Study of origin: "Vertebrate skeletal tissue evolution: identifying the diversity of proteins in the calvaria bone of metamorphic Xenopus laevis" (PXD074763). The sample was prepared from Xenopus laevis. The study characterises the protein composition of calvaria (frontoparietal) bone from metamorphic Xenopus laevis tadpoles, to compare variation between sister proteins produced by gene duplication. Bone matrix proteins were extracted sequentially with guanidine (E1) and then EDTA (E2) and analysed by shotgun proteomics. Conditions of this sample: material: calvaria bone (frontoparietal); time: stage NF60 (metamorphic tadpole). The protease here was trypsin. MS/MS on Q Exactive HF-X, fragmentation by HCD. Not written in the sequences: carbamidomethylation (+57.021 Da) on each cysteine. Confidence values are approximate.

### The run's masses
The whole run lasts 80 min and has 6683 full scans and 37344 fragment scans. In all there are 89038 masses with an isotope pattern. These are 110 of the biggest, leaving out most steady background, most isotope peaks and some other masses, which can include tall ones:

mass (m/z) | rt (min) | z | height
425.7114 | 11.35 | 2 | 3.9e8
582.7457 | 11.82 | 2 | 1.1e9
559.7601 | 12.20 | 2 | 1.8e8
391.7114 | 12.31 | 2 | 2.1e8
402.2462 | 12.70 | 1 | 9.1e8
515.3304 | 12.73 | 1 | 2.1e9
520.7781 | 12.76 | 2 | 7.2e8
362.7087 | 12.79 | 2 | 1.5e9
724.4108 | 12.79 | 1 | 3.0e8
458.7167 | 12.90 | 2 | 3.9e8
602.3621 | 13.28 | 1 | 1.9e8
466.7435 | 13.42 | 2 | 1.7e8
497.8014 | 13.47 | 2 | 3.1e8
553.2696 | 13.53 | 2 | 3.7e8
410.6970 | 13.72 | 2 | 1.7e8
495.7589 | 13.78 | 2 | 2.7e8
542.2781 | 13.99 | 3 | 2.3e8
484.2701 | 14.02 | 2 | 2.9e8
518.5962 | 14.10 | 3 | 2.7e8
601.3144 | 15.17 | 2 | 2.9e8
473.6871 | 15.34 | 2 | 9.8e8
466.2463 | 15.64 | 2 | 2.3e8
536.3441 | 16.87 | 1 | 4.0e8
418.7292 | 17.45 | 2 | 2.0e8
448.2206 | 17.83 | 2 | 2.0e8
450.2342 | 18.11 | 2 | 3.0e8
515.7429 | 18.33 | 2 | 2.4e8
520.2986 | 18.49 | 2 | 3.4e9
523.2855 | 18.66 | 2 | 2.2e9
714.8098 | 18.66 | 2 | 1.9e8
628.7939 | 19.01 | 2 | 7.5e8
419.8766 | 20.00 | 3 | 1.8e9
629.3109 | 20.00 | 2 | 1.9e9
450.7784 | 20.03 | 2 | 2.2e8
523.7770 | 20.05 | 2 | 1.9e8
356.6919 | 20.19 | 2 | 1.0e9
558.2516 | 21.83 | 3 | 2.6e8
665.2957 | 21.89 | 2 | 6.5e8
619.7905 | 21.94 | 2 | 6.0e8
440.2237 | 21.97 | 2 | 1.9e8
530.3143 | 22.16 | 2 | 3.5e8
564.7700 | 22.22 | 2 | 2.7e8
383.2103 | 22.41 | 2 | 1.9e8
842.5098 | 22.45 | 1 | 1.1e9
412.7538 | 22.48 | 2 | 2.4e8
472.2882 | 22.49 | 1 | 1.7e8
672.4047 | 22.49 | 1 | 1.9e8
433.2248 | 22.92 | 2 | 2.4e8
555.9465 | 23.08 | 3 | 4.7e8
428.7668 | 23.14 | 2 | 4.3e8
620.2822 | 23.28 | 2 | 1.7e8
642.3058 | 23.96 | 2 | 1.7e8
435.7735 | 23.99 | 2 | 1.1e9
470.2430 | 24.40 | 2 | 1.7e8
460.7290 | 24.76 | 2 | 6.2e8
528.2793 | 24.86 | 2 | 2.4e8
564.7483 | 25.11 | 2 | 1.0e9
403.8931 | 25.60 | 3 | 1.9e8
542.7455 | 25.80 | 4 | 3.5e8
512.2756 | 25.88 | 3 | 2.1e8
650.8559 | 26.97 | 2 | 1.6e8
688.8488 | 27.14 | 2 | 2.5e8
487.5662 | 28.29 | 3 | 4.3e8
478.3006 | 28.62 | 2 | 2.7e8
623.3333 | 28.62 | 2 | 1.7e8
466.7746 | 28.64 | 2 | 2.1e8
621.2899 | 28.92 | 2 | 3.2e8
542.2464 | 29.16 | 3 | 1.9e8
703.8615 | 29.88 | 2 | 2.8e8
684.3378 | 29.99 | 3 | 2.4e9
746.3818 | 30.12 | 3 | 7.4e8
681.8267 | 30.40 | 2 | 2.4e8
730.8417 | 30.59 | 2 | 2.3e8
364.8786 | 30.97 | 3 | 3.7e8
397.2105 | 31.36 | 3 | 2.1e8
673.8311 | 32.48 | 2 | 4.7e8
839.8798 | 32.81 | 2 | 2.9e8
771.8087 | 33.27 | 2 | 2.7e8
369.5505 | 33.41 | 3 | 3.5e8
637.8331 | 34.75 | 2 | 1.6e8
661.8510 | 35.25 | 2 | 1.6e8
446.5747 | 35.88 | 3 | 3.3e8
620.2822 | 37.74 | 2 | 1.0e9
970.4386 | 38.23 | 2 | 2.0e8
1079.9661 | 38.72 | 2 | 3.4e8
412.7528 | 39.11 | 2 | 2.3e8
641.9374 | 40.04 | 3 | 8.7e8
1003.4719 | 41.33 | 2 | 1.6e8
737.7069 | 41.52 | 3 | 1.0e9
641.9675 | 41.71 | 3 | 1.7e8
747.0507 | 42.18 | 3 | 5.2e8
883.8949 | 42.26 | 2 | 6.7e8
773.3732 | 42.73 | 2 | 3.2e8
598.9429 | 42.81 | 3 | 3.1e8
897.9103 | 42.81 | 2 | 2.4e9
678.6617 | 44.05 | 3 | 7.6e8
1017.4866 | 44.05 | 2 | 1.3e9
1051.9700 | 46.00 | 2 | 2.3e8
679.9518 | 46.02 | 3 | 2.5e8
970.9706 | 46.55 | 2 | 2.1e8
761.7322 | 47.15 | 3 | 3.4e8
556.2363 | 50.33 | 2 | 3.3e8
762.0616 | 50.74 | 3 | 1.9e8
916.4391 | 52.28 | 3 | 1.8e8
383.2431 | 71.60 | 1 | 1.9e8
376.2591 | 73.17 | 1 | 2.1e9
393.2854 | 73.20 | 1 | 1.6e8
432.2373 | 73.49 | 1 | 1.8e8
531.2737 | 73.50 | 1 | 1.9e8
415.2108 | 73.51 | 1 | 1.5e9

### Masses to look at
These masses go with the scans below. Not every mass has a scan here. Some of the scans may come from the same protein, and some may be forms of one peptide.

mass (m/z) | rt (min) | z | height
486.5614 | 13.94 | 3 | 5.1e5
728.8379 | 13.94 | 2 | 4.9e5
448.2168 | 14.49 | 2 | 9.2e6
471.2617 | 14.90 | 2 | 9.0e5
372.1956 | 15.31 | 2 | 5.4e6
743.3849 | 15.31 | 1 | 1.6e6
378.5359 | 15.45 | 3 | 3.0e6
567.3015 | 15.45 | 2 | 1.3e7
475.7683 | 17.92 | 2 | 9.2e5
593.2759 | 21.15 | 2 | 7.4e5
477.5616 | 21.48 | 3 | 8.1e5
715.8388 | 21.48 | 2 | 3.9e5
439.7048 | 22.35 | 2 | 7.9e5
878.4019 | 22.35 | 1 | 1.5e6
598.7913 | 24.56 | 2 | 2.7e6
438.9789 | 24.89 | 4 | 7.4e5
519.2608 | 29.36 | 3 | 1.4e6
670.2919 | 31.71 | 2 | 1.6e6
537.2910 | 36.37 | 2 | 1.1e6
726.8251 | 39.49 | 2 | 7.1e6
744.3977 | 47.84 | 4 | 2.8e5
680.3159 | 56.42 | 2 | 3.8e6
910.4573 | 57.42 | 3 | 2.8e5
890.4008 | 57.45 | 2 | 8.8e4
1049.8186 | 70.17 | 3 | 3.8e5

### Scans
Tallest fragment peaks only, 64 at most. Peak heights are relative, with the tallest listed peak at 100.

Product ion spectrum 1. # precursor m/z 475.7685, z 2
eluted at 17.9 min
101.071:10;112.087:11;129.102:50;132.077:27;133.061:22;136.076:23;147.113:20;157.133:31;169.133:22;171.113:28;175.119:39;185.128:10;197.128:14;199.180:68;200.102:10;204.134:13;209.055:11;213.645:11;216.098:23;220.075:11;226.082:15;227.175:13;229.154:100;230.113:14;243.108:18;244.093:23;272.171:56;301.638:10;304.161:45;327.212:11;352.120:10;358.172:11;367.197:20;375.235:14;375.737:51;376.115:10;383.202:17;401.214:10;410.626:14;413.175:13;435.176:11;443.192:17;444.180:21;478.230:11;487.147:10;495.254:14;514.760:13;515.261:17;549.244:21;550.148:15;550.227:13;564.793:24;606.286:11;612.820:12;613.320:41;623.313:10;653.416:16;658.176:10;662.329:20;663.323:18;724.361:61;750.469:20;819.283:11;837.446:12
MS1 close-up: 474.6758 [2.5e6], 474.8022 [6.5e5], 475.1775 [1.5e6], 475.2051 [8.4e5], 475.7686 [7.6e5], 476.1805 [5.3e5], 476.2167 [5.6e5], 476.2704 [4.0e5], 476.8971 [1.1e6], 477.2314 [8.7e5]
Identified fragments: none made
Shortlist: unidentified

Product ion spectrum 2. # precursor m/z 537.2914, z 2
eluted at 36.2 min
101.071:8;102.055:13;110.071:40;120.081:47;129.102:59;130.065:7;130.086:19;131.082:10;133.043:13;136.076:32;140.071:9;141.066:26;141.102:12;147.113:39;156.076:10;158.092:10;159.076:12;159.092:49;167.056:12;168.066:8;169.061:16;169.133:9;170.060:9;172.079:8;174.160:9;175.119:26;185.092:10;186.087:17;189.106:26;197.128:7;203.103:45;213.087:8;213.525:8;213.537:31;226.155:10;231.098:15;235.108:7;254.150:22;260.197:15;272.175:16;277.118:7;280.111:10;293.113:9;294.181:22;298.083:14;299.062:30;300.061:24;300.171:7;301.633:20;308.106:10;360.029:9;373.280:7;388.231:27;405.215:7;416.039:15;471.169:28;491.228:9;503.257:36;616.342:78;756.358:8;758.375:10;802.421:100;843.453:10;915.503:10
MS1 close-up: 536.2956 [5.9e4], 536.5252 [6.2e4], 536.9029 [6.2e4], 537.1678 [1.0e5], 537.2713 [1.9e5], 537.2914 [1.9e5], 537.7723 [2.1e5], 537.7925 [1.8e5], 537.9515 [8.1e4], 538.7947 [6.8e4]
Identified fragments: 131.082: a2; 141.066: b2-H2O; 158.092: y1-NH3; 159.076: b2; 159.092: Imm-W; 175.119: y1; 254.150: b3-H2O; 388.231: y3; 503.257: y4; 616.342: y5; 802.421: y6; 915.503: y7
Shortlist:
- GTIWLDNVR [0.95]
Source protein: Lysyl oxidase homolog 2 (loxl4.S, A0A8J1LBW2)

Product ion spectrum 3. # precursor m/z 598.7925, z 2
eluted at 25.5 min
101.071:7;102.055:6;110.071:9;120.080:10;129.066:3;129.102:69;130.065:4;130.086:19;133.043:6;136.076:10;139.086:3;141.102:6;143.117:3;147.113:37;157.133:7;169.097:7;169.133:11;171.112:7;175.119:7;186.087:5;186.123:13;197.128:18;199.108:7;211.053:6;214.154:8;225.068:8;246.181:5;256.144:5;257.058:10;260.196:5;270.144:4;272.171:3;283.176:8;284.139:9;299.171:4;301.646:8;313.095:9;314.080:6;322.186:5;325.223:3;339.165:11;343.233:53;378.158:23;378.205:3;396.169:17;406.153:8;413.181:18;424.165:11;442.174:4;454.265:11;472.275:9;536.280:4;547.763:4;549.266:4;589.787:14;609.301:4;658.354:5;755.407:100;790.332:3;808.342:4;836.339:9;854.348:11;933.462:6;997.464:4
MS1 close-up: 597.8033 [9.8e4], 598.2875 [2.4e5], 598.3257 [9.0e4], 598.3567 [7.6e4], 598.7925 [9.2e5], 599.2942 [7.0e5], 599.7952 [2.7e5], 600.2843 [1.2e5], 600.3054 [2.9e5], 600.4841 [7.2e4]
Identified fragments: 102.055: Imm-E; 120.080: Imm-F; 129.102: y1-H2O; 130.086: y1-NH3; 136.076: Imm-Y; 147.113: y1; 246.181: y2; 325.223: y3-H2O; 343.233: y3; 454.265: y4-H2O; 472.275: y4; 589.787: precursor-H2O^2; 836.339: b6-H2O; 854.348: b6
Shortlist:
- WYFNNEPVK [0.55]
- something else [0.45]
Source protein: Titin (LOC108701391, A0A8J1LRF8), if the peptide is right

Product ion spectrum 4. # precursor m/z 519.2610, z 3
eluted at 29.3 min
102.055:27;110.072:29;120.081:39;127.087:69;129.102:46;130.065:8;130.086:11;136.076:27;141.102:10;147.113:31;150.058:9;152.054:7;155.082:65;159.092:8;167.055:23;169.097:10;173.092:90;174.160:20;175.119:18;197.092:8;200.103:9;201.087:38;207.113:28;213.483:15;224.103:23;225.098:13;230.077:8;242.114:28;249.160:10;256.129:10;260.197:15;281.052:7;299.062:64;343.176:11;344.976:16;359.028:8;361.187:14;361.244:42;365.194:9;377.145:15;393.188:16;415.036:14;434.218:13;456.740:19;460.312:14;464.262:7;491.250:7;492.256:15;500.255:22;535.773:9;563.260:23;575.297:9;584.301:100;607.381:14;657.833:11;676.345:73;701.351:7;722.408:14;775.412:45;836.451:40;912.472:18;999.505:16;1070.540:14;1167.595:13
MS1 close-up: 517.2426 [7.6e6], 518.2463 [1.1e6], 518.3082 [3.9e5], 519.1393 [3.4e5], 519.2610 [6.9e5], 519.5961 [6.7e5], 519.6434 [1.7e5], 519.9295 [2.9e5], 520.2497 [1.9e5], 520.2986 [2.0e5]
Identified fragments: 102.055: Imm-E; 110.072: Imm-H; 120.081: Imm-F; 127.087: a2; 141.102: int PA-CO; 155.082: b2; 169.097: int PA; 175.119: y1; 224.103: b3-H2O; 225.098: int SH; 242.114: b3; 256.129: int PAS; 393.188: int PASH; 434.218: y3; 456.740: y7^2; 491.250: y8-H2O^2; 492.256: int PASHV; 500.255: y8^2; 535.773: y9^2; 563.260: y4; 575.297: y10-H2O^2; 584.301: y10^2; 657.833: y11^2; 676.345: y5; 701.351: y12^2; 775.412: y6; 912.472: y7; 999.505: y8; 1070.540: y9; 1167.595: y10
Shortlist:
- GPSFPASHVIEVCR [0.99]
Source protein: Collagen alpha-1(IX) chain (LOC108716915, A0A1L8G9G5)

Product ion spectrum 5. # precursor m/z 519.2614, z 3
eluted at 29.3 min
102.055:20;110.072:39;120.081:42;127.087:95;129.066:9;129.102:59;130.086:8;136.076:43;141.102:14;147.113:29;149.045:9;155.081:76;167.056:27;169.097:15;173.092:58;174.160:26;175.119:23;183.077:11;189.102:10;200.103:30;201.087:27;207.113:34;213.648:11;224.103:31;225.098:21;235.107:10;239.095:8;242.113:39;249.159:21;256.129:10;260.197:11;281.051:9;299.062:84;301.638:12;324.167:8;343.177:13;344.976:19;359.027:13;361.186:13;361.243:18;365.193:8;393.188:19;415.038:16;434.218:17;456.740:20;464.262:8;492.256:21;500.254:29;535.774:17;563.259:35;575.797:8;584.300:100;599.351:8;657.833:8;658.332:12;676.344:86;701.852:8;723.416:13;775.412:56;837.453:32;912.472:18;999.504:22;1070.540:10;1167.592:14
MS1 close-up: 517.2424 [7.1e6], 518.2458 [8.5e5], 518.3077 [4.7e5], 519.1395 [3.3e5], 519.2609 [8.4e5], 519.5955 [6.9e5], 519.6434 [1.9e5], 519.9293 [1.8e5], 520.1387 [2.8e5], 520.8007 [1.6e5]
Same precursor as scan 4 and at about the same time. The peaks in common include that scan's y7^2, y8, y8^2, y9, y9^2, y10, y10^2 and y11^2.
Identified fragments: 102.055: Imm-E; 110.072: Imm-H; 120.081: Imm-F; 127.087: a2; 141.102: int PA-CO; 155.081: b2; 169.097: int PA; 175.119: y1; 207.113: int SF-CO; 224.103: b3-H2O; 225.098: int SH; 235.107: int SF; 242.113: b3; 256.129: int PAS; 324.167: int SHV; 393.188: int PASH; 434.218: y3; 456.740: y7^2; 492.256: int PASHV; 500.254: y8^2; 535.774: y9^2; 563.259: y4; 584.300: y10^2; 657.833: y11^2; 658.332: y5-H2O; 676.344: y5; 775.412: y6; 912.472: y7; 999.504: y8; 1070.540: y9; 1167.592: y10
Shortlist:
- GPSFPASHVIEVCR [0.99]
Source protein: Collagen alpha-1(IX) chain (LOC108716915, A0A1L8G9G5)

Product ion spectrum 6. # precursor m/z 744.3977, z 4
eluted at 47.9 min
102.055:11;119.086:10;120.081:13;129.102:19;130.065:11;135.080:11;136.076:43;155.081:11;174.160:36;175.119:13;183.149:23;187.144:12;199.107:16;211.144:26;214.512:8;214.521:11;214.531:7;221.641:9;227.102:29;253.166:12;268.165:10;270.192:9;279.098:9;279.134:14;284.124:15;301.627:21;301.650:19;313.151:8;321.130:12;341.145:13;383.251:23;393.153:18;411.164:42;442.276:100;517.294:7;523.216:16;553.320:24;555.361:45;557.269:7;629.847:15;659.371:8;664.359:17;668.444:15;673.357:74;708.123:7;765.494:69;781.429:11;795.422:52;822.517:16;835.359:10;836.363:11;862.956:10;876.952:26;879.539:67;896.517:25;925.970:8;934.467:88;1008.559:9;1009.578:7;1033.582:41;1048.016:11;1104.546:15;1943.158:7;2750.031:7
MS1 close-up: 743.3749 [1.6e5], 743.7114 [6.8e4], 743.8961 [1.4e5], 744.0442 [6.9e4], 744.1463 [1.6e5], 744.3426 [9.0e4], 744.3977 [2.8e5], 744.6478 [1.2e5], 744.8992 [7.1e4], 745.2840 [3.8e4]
Identified fragments: 102.055: Imm-E; 120.081: Imm-F; 136.076: Imm-Y; 155.081: int GP; 175.119: y1; 183.149: int PL-CO; 199.107: int PE-CO; 211.144: int PL; 221.641: y4^2; 227.102: int PE; 253.166: b2-NH3; 268.165: int GPI; 270.192: b2; 279.098: int YD; 284.124: int PEG; 313.151: int PQS; 341.145: int PEGG; 383.251: y7^2; 442.276: y4; 517.294: b9^2; 523.216: int PFYD; 553.320: y11^2; 555.361: y5; 557.269: int PQSPF; 629.847: b11^2; 664.359: b12-H2O^2; 668.444: y6; 673.357: b12^2; 765.494: y7; 795.422: b14^2; 822.517: y8; 876.952: b15^2; 879.539: y9; 896.517: b8; 934.467: b16^2; 1033.582: b9; 1104.546: b20^2
Shortlist:
- IRPLTSLDHPQSPFYDPEGGPIIPVAR at M+2 [0.99]
Source protein: Spondin-1 (spon1.L, A0A974D1D6)

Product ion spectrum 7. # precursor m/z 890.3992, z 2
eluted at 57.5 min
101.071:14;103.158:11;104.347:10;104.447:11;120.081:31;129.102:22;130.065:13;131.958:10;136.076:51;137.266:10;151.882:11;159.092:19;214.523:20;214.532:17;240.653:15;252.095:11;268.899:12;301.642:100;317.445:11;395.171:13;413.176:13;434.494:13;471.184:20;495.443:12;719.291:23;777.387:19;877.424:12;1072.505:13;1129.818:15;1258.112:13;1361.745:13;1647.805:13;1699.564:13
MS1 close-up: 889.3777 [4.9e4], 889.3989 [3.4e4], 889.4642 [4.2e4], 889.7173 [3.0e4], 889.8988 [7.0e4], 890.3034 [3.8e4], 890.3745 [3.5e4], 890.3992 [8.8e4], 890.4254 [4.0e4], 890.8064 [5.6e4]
Identified fragments: none made
Shortlist: unidentified

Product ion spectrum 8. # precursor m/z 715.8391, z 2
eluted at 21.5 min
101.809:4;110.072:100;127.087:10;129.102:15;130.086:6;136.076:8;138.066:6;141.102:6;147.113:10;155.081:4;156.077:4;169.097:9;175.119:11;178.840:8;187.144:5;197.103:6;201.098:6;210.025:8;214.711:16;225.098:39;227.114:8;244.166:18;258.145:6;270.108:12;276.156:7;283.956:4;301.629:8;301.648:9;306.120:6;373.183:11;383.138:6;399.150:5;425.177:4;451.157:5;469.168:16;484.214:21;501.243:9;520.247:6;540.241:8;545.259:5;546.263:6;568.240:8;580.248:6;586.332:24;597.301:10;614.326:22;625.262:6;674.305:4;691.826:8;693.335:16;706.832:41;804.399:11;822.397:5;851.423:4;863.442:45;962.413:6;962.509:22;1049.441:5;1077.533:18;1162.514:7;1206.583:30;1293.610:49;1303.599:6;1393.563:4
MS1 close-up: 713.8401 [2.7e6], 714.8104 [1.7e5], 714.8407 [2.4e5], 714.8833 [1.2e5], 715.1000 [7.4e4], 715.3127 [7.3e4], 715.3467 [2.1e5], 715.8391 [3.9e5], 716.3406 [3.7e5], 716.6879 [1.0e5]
Identified fragments: 110.072: Imm-H; 175.119: y1; 197.103: a2; 225.098: b2; 451.157: b4-H2O; 469.168: b4; 540.241: a5; 568.240: b5; 580.248: y5; 625.262: b6; 693.335: y6; 706.832: precursor-H2O^2; 851.423: b8; 863.442: y8; 962.509: y9; 1077.533: y10; 1206.583: y11; 1293.610: y12
Shortlist:
- HSEDVGILCSASR [0.99]
Source protein: Lysyl oxidase homolog 2 (loxl4.S, A0A8J1LBW2)

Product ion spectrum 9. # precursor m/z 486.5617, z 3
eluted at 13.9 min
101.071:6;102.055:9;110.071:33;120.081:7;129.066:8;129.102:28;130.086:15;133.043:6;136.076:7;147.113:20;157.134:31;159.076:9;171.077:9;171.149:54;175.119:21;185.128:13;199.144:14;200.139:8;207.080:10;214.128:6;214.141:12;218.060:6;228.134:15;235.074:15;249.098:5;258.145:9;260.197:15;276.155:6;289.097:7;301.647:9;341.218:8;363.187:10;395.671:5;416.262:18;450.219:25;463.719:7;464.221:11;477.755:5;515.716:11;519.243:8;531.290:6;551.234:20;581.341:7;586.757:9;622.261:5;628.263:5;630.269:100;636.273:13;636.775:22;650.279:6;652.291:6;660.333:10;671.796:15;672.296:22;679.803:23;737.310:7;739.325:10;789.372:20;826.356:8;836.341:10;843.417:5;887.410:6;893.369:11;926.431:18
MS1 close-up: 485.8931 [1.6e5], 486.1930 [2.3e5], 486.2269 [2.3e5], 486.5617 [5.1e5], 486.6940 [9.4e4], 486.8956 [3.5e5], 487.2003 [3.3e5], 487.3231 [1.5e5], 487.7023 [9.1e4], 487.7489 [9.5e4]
Identified fragments: 101.071: Imm-Q; 102.055: Imm-E; 110.071: Imm-H; 133.043: Imm-C(cam); 157.134: a2; 175.119: y1; 185.128: b2; 289.097: int AGC; 416.262: y4; 463.719: y8^2; 464.221: y8^2+i; 531.290: y5; 636.273: y11^2; 636.775: y11^2+i; 660.333: y6; 671.796: y12^2; 672.296: y12^2+i; 789.372: y7; 926.431: y8
Shortlist:
- LAGCQHEEDAAVR at M+2 [0.99]
Source protein: Lysyl oxidase homolog 2 (loxl4.S, A0A8J1LBW2)

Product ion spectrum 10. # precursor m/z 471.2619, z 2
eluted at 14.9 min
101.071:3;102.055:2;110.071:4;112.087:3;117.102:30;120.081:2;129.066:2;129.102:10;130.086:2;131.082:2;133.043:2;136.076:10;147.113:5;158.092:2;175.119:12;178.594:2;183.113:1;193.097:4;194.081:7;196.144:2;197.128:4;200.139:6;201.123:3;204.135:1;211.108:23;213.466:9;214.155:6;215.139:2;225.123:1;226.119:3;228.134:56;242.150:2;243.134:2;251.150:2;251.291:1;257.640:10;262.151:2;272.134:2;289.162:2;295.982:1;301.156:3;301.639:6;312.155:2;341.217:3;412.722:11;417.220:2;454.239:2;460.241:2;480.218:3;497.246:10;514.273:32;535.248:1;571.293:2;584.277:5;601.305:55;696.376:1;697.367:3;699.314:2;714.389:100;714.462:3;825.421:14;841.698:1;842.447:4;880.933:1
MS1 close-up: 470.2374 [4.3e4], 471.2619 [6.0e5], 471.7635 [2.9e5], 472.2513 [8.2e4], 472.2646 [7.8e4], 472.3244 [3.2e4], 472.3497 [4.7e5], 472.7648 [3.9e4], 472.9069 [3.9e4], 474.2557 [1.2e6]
Identified fragments: 101.071: Imm-Q; 112.087: Imm-R-NH3; 158.092: y1-NH3; 175.119: y1; 183.113: int IS-H2O; 200.139: a2; 201.123: int IS; 211.108: b2-NH3; 214.155: int QI-CO; 226.119: int PQ; 228.134: b2; 242.150: int QI; 257.640: y4^2; 272.134: y2-NH3; 289.162: y2; 301.156: y5^2; 341.217: b3; 412.722: y7-H2O^2; 417.220: y3; 497.246: y4-NH3; 514.273: y4; 584.277: y5-NH3; 601.305: y5; 696.376: y6-H2O; 697.367: y6-NH3; 714.389: y6; 825.421: y7-NH3; 842.447: y7
Shortlist:
- VQISPQNR [0.99]
Source protein: Lysyl oxidase homolog 2 (loxl4.S, A0A8J1LBW2)

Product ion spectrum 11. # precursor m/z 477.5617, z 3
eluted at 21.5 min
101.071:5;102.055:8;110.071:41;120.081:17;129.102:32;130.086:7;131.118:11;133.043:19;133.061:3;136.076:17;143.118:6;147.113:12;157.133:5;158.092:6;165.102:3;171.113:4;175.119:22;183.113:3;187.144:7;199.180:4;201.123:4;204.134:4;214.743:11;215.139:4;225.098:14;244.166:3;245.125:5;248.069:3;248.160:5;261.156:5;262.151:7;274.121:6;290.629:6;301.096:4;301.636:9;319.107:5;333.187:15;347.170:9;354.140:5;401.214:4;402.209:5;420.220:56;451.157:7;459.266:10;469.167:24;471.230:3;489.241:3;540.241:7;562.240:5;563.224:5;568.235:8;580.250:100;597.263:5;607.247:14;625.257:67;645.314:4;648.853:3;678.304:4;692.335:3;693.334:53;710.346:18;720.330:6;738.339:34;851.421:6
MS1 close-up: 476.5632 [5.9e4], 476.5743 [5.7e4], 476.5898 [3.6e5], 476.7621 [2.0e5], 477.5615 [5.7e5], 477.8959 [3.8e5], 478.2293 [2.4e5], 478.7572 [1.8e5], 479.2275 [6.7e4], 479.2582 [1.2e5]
The same neutral mass as scan 8, at another charge and at about the same time. The peaks in common include that scan's b2, b4, b5, b6, b8, y1, y5 and y6.
Identified fragments: 102.055: Imm-E; 110.071: Imm-H; 133.043: Imm-C(cam); 143.118: int GI-CO; 158.092: y1-NH3; 171.113: int GI; 175.119: y1; 225.098: b2; 245.125: y2-NH3; 248.069: int CS; 262.151: y2; 274.121: int LC; 290.629: y5^2; 301.096: int CSA-H2O; 319.107: int CSA; 333.187: y3; 347.170: y6^2; 354.140: b3; 402.209: y4-H2O; 420.220: y4; 451.157: b4-H2O; 469.167: b4; 540.241: a5; 562.240: y5-H2O; 563.224: y5-NH3; 568.235: b5; 580.250: y5; 597.263: a6; 607.247: b6-H2O; 625.257: b6; 693.334: y6; 710.346: a7; 720.330: b7-H2O; 738.339: b7; 851.421: b8
Shortlist:
- HSEDVGILCSASR [0.99]
Source protein: Lysyl oxidase homolog 2 (loxl4.S, A0A8J1LBW2)

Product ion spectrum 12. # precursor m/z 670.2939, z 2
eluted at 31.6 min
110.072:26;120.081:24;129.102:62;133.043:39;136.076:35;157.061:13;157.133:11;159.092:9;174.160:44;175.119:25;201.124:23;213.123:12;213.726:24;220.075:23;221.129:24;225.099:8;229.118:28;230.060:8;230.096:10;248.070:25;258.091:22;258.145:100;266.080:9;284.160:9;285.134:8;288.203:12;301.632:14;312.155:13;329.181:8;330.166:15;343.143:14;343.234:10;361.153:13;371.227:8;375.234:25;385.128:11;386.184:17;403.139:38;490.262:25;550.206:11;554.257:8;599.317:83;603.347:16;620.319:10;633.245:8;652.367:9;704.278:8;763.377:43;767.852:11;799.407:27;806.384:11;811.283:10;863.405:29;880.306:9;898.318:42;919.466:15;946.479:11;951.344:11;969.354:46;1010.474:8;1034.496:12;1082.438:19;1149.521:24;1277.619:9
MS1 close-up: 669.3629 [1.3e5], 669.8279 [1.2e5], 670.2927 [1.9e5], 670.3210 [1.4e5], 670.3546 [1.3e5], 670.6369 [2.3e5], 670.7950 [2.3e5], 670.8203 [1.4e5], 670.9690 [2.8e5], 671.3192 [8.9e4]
Identified fragments: 110.072: Imm-H; 120.081: Imm-F; 133.043: Imm-C(cam); 248.070: y2-H2O; 258.145: b3; 266.080: y2; 343.234: a4; 371.227: b4; 385.128: y3-H2O; 386.184: int TFH; 403.139: y3; 550.206: y4; 633.245: y5-H2O; 811.283: y6; 880.306: y7-H2O; 898.318: y7; 951.344: y8-H2O; 969.354: y8; 1082.438: y9
Shortlist:
- SGLLASCTFHSC [0.99]
Source protein: Serotransferrin-B (tf-b, Q6PGT3)

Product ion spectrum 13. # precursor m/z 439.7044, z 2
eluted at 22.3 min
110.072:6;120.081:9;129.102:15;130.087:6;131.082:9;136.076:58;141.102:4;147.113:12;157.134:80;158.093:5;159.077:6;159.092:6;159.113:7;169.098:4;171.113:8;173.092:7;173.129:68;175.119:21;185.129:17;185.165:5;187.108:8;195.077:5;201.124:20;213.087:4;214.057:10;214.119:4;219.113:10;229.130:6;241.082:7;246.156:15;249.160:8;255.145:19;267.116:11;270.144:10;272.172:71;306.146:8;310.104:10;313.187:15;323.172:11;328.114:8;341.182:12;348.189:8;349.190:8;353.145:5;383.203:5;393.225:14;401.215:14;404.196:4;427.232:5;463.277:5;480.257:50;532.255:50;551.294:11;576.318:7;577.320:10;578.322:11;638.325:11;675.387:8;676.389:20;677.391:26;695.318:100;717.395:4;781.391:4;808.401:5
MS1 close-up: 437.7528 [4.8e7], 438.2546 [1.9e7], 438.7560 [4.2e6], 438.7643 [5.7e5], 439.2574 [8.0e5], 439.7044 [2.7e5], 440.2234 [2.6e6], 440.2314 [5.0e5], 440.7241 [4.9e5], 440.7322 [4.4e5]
Identified fragments: 120.081: Imm-F; 158.093: y1-NH3; 175.119: y1; 213.087: a2; 229.130: y2-NH3; 241.082: b2; 246.156: y2; 310.104: b3-H2O; 328.114: b3; 393.225: y3; 480.257: y4; 551.294: y5; 638.325: y6
Shortlist:
- [Gln->pyro-Glu]-QESASFAR [0.99]
Source protein: Osteocalcin (bglap, P40147)

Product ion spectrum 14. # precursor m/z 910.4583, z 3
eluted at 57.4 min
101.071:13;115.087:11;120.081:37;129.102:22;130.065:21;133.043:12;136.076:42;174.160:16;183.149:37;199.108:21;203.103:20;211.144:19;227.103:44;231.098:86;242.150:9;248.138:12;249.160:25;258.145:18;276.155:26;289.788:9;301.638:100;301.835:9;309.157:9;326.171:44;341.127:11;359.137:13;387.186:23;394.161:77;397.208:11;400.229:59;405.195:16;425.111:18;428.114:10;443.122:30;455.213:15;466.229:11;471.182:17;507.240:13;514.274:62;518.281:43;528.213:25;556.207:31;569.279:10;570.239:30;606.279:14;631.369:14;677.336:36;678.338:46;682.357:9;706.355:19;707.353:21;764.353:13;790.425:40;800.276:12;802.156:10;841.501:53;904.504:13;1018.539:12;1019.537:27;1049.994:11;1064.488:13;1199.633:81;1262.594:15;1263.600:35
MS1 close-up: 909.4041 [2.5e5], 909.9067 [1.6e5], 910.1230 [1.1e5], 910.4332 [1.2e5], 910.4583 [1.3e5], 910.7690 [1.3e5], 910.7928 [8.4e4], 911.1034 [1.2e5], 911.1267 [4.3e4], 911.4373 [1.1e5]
Identified fragments: 101.071: Imm-Q; 129.102: y1-H2O; 136.076: Imm-Y; 183.149: a2; 203.103: y3^2; 211.144: b2; 258.145: y2-H2O; 276.155: y2; 387.186: y3-H2O; 397.208: b4; 405.195: y3; 518.281: y4; 707.353: b7-H2O; 1263.600: b12-H2O
Shortlist:
- LPGEAWAELQEGHKMLYTVGIEEK at M+1 [0.55]
- something else [0.45]
Source protein: Titin (LOC108701391, A0A8J1LRF8), if the peptide is right

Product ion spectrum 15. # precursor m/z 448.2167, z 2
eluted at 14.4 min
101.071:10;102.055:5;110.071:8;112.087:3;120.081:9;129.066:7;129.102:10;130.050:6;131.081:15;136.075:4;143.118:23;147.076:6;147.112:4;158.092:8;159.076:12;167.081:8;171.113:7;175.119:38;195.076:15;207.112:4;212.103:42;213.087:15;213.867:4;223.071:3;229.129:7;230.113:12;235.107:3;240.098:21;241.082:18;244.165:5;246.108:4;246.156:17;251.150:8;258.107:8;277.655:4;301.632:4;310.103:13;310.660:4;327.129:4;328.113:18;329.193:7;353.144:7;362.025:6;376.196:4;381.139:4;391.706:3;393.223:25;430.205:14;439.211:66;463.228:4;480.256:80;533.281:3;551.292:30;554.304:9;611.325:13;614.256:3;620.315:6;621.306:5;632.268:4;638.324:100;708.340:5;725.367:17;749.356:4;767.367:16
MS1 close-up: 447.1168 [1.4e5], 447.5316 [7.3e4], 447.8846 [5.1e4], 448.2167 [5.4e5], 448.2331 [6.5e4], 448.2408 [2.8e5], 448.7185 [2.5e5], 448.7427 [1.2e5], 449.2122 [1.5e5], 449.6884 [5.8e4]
Against scan 13, this peptide measures about 17.02 Da heavier. The peaks in common include scan 13's y1, y2, y3, y4, y5 and y6. Shifted by that mass: scan 13's b2 to 258.107.
Identified fragments: 101.071: a1; 102.055: Imm-E; 112.087: Imm-R-NH3; 120.081: Imm-F; 131.081: int SA-CO; 158.092: y1-NH3; 159.076: int SA; 175.119: y1; 207.112: int SF-CO; 229.129: y2-NH3; 230.113: a2; 235.107: int SF; 240.098: b2-H2O; 241.082: b2-NH3; 246.108: int SAS; 246.156: y2; 258.107: b2; 310.660: y6-H2O^2; 327.129: b3-H2O; 328.113: b3-NH3; 376.196: y3-NH3; 393.223: y3; 439.211: precursor-H2O^2; 463.228: y4-NH3; 480.256: y4; 533.281: y5-H2O; 551.292: y5; 620.315: y6-H2O; 632.268: b6-H2O; 638.324: y6; 749.356: y7-H2O; 767.367: y7
Shortlist:
- QESASFAR [0.99]
Source protein: Osteocalcin (bglap, P40147)
Probable co-eluting peptide: GLNGPQGPR (2+), giving 171.113: b2; 329.193: y3; 554.304: y5; 611.325: y6; 725.367: y7

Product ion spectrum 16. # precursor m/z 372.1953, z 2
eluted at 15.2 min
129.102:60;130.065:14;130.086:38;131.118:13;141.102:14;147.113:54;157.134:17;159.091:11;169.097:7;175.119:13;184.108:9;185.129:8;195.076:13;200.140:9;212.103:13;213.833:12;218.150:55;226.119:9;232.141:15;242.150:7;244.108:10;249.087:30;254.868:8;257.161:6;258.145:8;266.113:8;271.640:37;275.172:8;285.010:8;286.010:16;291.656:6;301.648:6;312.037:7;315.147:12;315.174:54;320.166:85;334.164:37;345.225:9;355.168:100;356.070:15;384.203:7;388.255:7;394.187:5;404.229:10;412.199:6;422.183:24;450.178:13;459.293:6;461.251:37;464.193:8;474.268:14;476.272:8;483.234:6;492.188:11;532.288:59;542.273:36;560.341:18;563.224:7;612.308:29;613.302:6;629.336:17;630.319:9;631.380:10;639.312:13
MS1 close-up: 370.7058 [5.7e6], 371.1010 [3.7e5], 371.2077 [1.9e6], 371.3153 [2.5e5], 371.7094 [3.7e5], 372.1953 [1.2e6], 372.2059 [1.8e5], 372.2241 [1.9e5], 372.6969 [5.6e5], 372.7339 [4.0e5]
Identified fragments: 129.102: y1-H2O; 130.086: y1-NH3; 147.113: y1; 159.091: Imm-W; 184.108: a2; 195.076: b2-NH3; 200.140: y2-H2O; 212.103: b2; 218.150: y2; 226.119: int PAG; 266.113: b3-NH3; 315.147: int AGW; 315.174: y6^2; 404.229: y3; 412.199: int PAGW; 461.251: y4; 483.234: int PAGWA; 532.288: y5; 629.336: y6
Shortlist:
- NPAGWAK [0.99]
Source protein: Serotransferrin-B (tf-b, Q6PGT3) (or a close relative)

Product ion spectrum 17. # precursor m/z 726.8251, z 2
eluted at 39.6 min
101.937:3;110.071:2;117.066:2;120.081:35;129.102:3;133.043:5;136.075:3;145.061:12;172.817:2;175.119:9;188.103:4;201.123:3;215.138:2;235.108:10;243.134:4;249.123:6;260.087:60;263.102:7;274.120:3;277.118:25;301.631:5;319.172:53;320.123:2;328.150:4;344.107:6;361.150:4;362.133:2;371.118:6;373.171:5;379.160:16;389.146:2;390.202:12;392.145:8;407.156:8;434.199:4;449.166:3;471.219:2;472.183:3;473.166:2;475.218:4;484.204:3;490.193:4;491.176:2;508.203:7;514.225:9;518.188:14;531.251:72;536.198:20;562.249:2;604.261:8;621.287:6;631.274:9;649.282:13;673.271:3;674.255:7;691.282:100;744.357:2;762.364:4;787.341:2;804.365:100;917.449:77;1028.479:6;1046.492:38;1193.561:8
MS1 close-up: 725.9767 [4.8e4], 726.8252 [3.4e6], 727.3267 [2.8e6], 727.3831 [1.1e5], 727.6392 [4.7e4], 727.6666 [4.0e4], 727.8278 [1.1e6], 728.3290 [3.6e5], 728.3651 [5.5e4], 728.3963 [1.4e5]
Identified fragments: 117.066: a2; 120.081: Imm-F; 133.043: Imm-C(cam); 145.061: b2; 175.119: y1; 215.138: int EL-CO; 235.108: int DF-CO; 243.134: int EL; 249.123: int FE-CO; 260.087: b3; 263.102: int DF; 274.120: int LC; 277.118: int FE; 319.172: y3; 320.123: int GDF; 379.160: a4; 389.146: b4-H2O; 390.202: int FEL; 392.145: int DFE; 407.156: b4; 434.199: y4; 449.166: int GDFE; 508.203: a5; 514.225: y5-NH3; 518.188: b5-H2O; 531.251: y5; 536.198: b5; 621.287: a6; 631.274: b6-H2O; 649.282: b6; 673.271: y6-H2O; 674.255: y6-NH3; 691.282: y6; 744.357: b7-H2O; 762.364: b7; 787.341: y7-NH3; 804.365: y7; 917.449: y8; 1028.479: y9-H2O; 1046.492: y9; 1193.561: y10
Shortlist:
- SGDFELLCPDGSR [0.99]
Source protein: Serotransferrin-B (tf-b, Q6PGT3)

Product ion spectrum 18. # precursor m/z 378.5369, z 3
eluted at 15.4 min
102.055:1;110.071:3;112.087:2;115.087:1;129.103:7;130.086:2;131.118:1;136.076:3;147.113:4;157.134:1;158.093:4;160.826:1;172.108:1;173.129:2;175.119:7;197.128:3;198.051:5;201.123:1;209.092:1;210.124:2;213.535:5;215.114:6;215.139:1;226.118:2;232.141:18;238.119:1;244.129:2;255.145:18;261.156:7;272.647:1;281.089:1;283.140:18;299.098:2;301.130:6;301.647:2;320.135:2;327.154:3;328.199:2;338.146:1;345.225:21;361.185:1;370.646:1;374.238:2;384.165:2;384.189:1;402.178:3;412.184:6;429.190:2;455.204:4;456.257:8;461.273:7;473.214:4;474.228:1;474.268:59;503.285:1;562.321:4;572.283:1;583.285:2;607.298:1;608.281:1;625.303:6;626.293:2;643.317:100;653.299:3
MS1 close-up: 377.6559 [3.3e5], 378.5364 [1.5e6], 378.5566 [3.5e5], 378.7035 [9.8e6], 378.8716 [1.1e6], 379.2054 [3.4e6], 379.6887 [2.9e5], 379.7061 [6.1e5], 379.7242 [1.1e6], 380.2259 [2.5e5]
Identified fragments: 110.071: Imm-H; 129.103: y1-H2O; 130.086: y1-NH3; 136.076: Imm-Y; 147.113: y1; 244.129: y2-NH3; 261.156: y2; 301.130: b2; 374.238: y3; 384.165: b3-H2O; 402.178: b3; 455.204: b4-H2O; 461.273: y4; 473.214: b4; 562.321: y5; 572.283: b5
Shortlist:
- YHTAVTSLNK [0.90]
Source protein: Serotransferrin-B (tf-b, Q6PGT3) (or a close relative)

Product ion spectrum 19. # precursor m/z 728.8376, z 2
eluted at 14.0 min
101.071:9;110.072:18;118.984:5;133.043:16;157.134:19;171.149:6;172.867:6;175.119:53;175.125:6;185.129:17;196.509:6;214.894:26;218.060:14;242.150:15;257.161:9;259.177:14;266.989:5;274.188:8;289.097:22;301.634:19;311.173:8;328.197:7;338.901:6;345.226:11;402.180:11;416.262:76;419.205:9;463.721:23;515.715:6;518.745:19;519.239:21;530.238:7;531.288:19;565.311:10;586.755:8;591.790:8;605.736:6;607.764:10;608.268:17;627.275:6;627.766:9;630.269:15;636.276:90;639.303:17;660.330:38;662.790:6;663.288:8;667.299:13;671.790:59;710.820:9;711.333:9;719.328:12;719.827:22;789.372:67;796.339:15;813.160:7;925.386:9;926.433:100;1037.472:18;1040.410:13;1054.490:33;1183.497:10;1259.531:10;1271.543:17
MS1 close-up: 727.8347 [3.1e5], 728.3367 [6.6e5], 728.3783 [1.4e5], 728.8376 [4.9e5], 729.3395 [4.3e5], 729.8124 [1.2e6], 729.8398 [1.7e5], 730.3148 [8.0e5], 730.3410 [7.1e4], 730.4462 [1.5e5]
Identified fragments: 101.071: Imm-Q; 110.072: Imm-H; 133.043: Imm-C(cam); 157.134: a2; 175.119: y1; 185.129: b2; 218.060: int GC; 242.150: b3; 257.161: y2-NH3; 274.188: y2; 289.097: int CQ; 328.197: y3-NH3; 345.226: y3; 402.180: b4; 416.262: y4; 463.721: y8^2; 518.745: y9-H2O^2; 519.239: y9-NH3^2; 530.238: b5; 531.288: y5; 607.764: y10^2; 608.268: y10^2+i; 627.275: y11-H2O^2; 627.766: y11-NH3^2; 636.276: y11^2; 639.303: a6; 660.330: y6; 662.790: y12-H2O^2; 663.288: y12-NH3^2; 667.299: b6; 671.790: y12^2; 719.328: precursor-H2O^2; 719.827: precursor-NH3^2; 789.372: y7; 796.339: b7; 925.386: b8; 926.433: y8; 1037.472: y9-NH3; 1040.410: b9; 1054.490: y9; 1271.543: y11
Shortlist:
- LAGCQHEEDAAVR at M+1 [0.99]
Source protein: Lysyl oxidase homolog 2 (loxl4.S, A0A8J1LBW2)

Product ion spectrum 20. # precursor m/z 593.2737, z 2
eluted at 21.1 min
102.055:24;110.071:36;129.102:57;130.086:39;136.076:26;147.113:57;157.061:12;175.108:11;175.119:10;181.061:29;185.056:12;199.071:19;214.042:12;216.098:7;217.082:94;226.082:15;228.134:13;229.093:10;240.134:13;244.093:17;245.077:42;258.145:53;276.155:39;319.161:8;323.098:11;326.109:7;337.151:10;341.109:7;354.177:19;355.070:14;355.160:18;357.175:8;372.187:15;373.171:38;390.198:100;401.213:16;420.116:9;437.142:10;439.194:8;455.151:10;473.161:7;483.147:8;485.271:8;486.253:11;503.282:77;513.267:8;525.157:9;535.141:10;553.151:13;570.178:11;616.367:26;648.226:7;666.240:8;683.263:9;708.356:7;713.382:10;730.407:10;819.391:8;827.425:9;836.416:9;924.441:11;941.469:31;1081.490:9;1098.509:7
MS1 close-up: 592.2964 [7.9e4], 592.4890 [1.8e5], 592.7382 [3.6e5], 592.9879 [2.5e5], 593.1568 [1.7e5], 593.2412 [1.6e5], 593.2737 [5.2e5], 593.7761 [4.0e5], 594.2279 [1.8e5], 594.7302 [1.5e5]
Identified fragments: 102.055: Imm-E; 129.102: y1-H2O; 130.086: y1-NH3; 147.113: y1; 175.108: a2; 319.161: y3; 708.356: y6; 819.391: y7-NH3; 836.416: y7
Shortlist:
- TTM[Oxidation]QEFLGDK [0.75]
- SFDQDFAVEK [0.10]
- something else [0.15]
Source protein: Serotransferrin-B (tf-b, Q6PGT3) (or a close relative), if the peptide is right

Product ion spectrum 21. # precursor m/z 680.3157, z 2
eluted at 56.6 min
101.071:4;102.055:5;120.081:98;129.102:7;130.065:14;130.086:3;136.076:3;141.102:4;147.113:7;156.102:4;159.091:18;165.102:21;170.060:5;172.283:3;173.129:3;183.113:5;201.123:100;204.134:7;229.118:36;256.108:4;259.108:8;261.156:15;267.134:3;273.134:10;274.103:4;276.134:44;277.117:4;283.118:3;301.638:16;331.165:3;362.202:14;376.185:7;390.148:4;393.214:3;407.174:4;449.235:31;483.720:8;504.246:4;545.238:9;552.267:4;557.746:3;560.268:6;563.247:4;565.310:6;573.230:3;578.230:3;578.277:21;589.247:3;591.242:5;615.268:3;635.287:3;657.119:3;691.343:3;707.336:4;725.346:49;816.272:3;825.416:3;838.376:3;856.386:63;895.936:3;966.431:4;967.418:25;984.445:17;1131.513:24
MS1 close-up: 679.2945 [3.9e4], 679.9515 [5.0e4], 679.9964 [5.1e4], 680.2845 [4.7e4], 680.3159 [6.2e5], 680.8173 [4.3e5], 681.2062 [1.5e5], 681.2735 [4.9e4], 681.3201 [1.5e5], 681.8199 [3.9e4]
Identified fragments: 101.071: Imm-Q; 102.055: Imm-E; 120.081: Imm-F; 129.102: y1-H2O; 130.086: y1-NH3; 147.113: y1; 201.123: a2; 204.134: y2; 229.118: b2; 259.108: int FE-H2O; 261.156: y3; 276.134: int FQ; 277.117: int FE; 362.202: y4; 376.185: b3; 407.174: int FQM; 449.235: y5; 483.720: y9-H2O^2; 504.246: b4; 557.746: y10-NH3^2; 560.268: y6-H2O; 578.277: y6; 635.287: b5; 707.336: y7-H2O; 725.346: y7; 838.376: y8-H2O; 856.386: y8; 966.431: y9-H2O; 967.418: y9-NH3; 984.445: y9; 1131.513: y10
Shortlist:
- DIFQMFESTGGK [0.99]
Source protein: Serotransferrin-B (tf-b, Q6PGT3)

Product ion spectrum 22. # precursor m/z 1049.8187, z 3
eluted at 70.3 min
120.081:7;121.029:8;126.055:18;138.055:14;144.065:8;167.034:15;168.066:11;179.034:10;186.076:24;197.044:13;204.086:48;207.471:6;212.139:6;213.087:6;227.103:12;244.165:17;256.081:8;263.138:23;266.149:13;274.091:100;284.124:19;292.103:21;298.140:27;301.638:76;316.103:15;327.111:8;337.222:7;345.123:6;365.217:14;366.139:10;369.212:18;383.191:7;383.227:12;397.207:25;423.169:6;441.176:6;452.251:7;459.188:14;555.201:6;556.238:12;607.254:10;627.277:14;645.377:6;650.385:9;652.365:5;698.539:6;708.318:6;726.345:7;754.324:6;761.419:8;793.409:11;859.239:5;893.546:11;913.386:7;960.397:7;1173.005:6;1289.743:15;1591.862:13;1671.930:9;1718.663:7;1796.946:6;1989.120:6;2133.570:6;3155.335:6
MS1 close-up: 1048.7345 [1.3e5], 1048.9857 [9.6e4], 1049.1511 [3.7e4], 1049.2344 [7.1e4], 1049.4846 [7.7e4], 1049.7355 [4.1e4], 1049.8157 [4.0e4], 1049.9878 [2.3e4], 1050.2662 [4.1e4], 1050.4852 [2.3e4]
Identified fragments: none made
Shortlist: unidentified

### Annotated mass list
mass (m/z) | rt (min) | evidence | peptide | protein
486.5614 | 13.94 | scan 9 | LAGCQHEEDAAVR at M+2 | loxl4.S
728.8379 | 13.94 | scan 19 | LAGCQHEEDAAVR at M+1 | loxl4.S
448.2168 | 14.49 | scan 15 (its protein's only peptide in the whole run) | QESASFAR | bglap (rests on one peptide)
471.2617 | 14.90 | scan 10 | VQISPQNR | loxl4.S
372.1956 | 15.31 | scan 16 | NPAGWAK | tf-b (or a close relative)
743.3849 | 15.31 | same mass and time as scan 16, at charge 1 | NPAGWAK | tf-b (or a close relative)
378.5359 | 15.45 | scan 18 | YHTAVTSLNK | tf-b (or a close relative)
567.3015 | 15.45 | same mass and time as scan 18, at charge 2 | YHTAVTSLNK | tf-b (or a close relative)
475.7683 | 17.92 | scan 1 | not assigned | -
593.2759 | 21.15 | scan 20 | TTM[Oxidation]QEFLGDK (uncertain) | tf-b (or a close relative), if the peptide is right
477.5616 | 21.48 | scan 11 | HSEDVGILCSASR | loxl4.S
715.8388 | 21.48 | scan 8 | HSEDVGILCSASR | loxl4.S
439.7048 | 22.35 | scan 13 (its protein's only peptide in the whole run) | [Gln->pyro-Glu]-QESASFAR | bglap (rests on one peptide)
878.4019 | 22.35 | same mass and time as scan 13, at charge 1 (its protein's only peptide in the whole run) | [Gln->pyro-Glu]-QESASFAR | bglap (rests on one peptide)
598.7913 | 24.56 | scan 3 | WYFNNEPVK (uncertain) | Titin (A0A8J1LRF8), if the peptide is right
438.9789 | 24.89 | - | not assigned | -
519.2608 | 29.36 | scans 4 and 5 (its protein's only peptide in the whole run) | GPSFPASHVIEVCR | Collagen alpha-1(IX) chain (A0A1L8G9G5) (rests on one peptide)
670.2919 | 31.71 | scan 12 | SGLLASCTFHSC | tf-b
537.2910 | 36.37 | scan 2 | GTIWLDNVR | loxl4.S
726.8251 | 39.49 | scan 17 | SGDFELLCPDGSR | tf-b
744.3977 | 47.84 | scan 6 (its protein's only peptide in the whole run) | IRPLTSLDHPQSPFYDPEGGPIIPVAR at M+2 | spon1.L (rests on one peptide)
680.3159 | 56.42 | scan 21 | DIFQMFESTGGK | tf-b
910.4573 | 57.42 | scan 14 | LPGEAWAELQEGHKMLYTVGIEEK at M+1 (uncertain) | Titin (A0A8J1LRF8), if the peptide is right
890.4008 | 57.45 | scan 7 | not assigned | -
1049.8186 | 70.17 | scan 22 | not assigned | -

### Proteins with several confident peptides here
- Scans 2, 8, 9, 10, 11 and 19: 4 peptides of Lysyl oxidase homolog 2 (loxl4.S, A0A8J1LBW2). These scans cover residues 121-129, 152-164, 287-294 and 419-431 of its 778 residues.
- Scans 12, 16, 17, 18 and 21: 5 peptides of Serotransferrin-B (tf-b, Q6PGT3). These scans cover residues 566-572, 576-588, 636-647, 675-684 and 690-701 of its 701 residues. 2 of the peptides could also come from a close relative. Scan 20 may belong here too.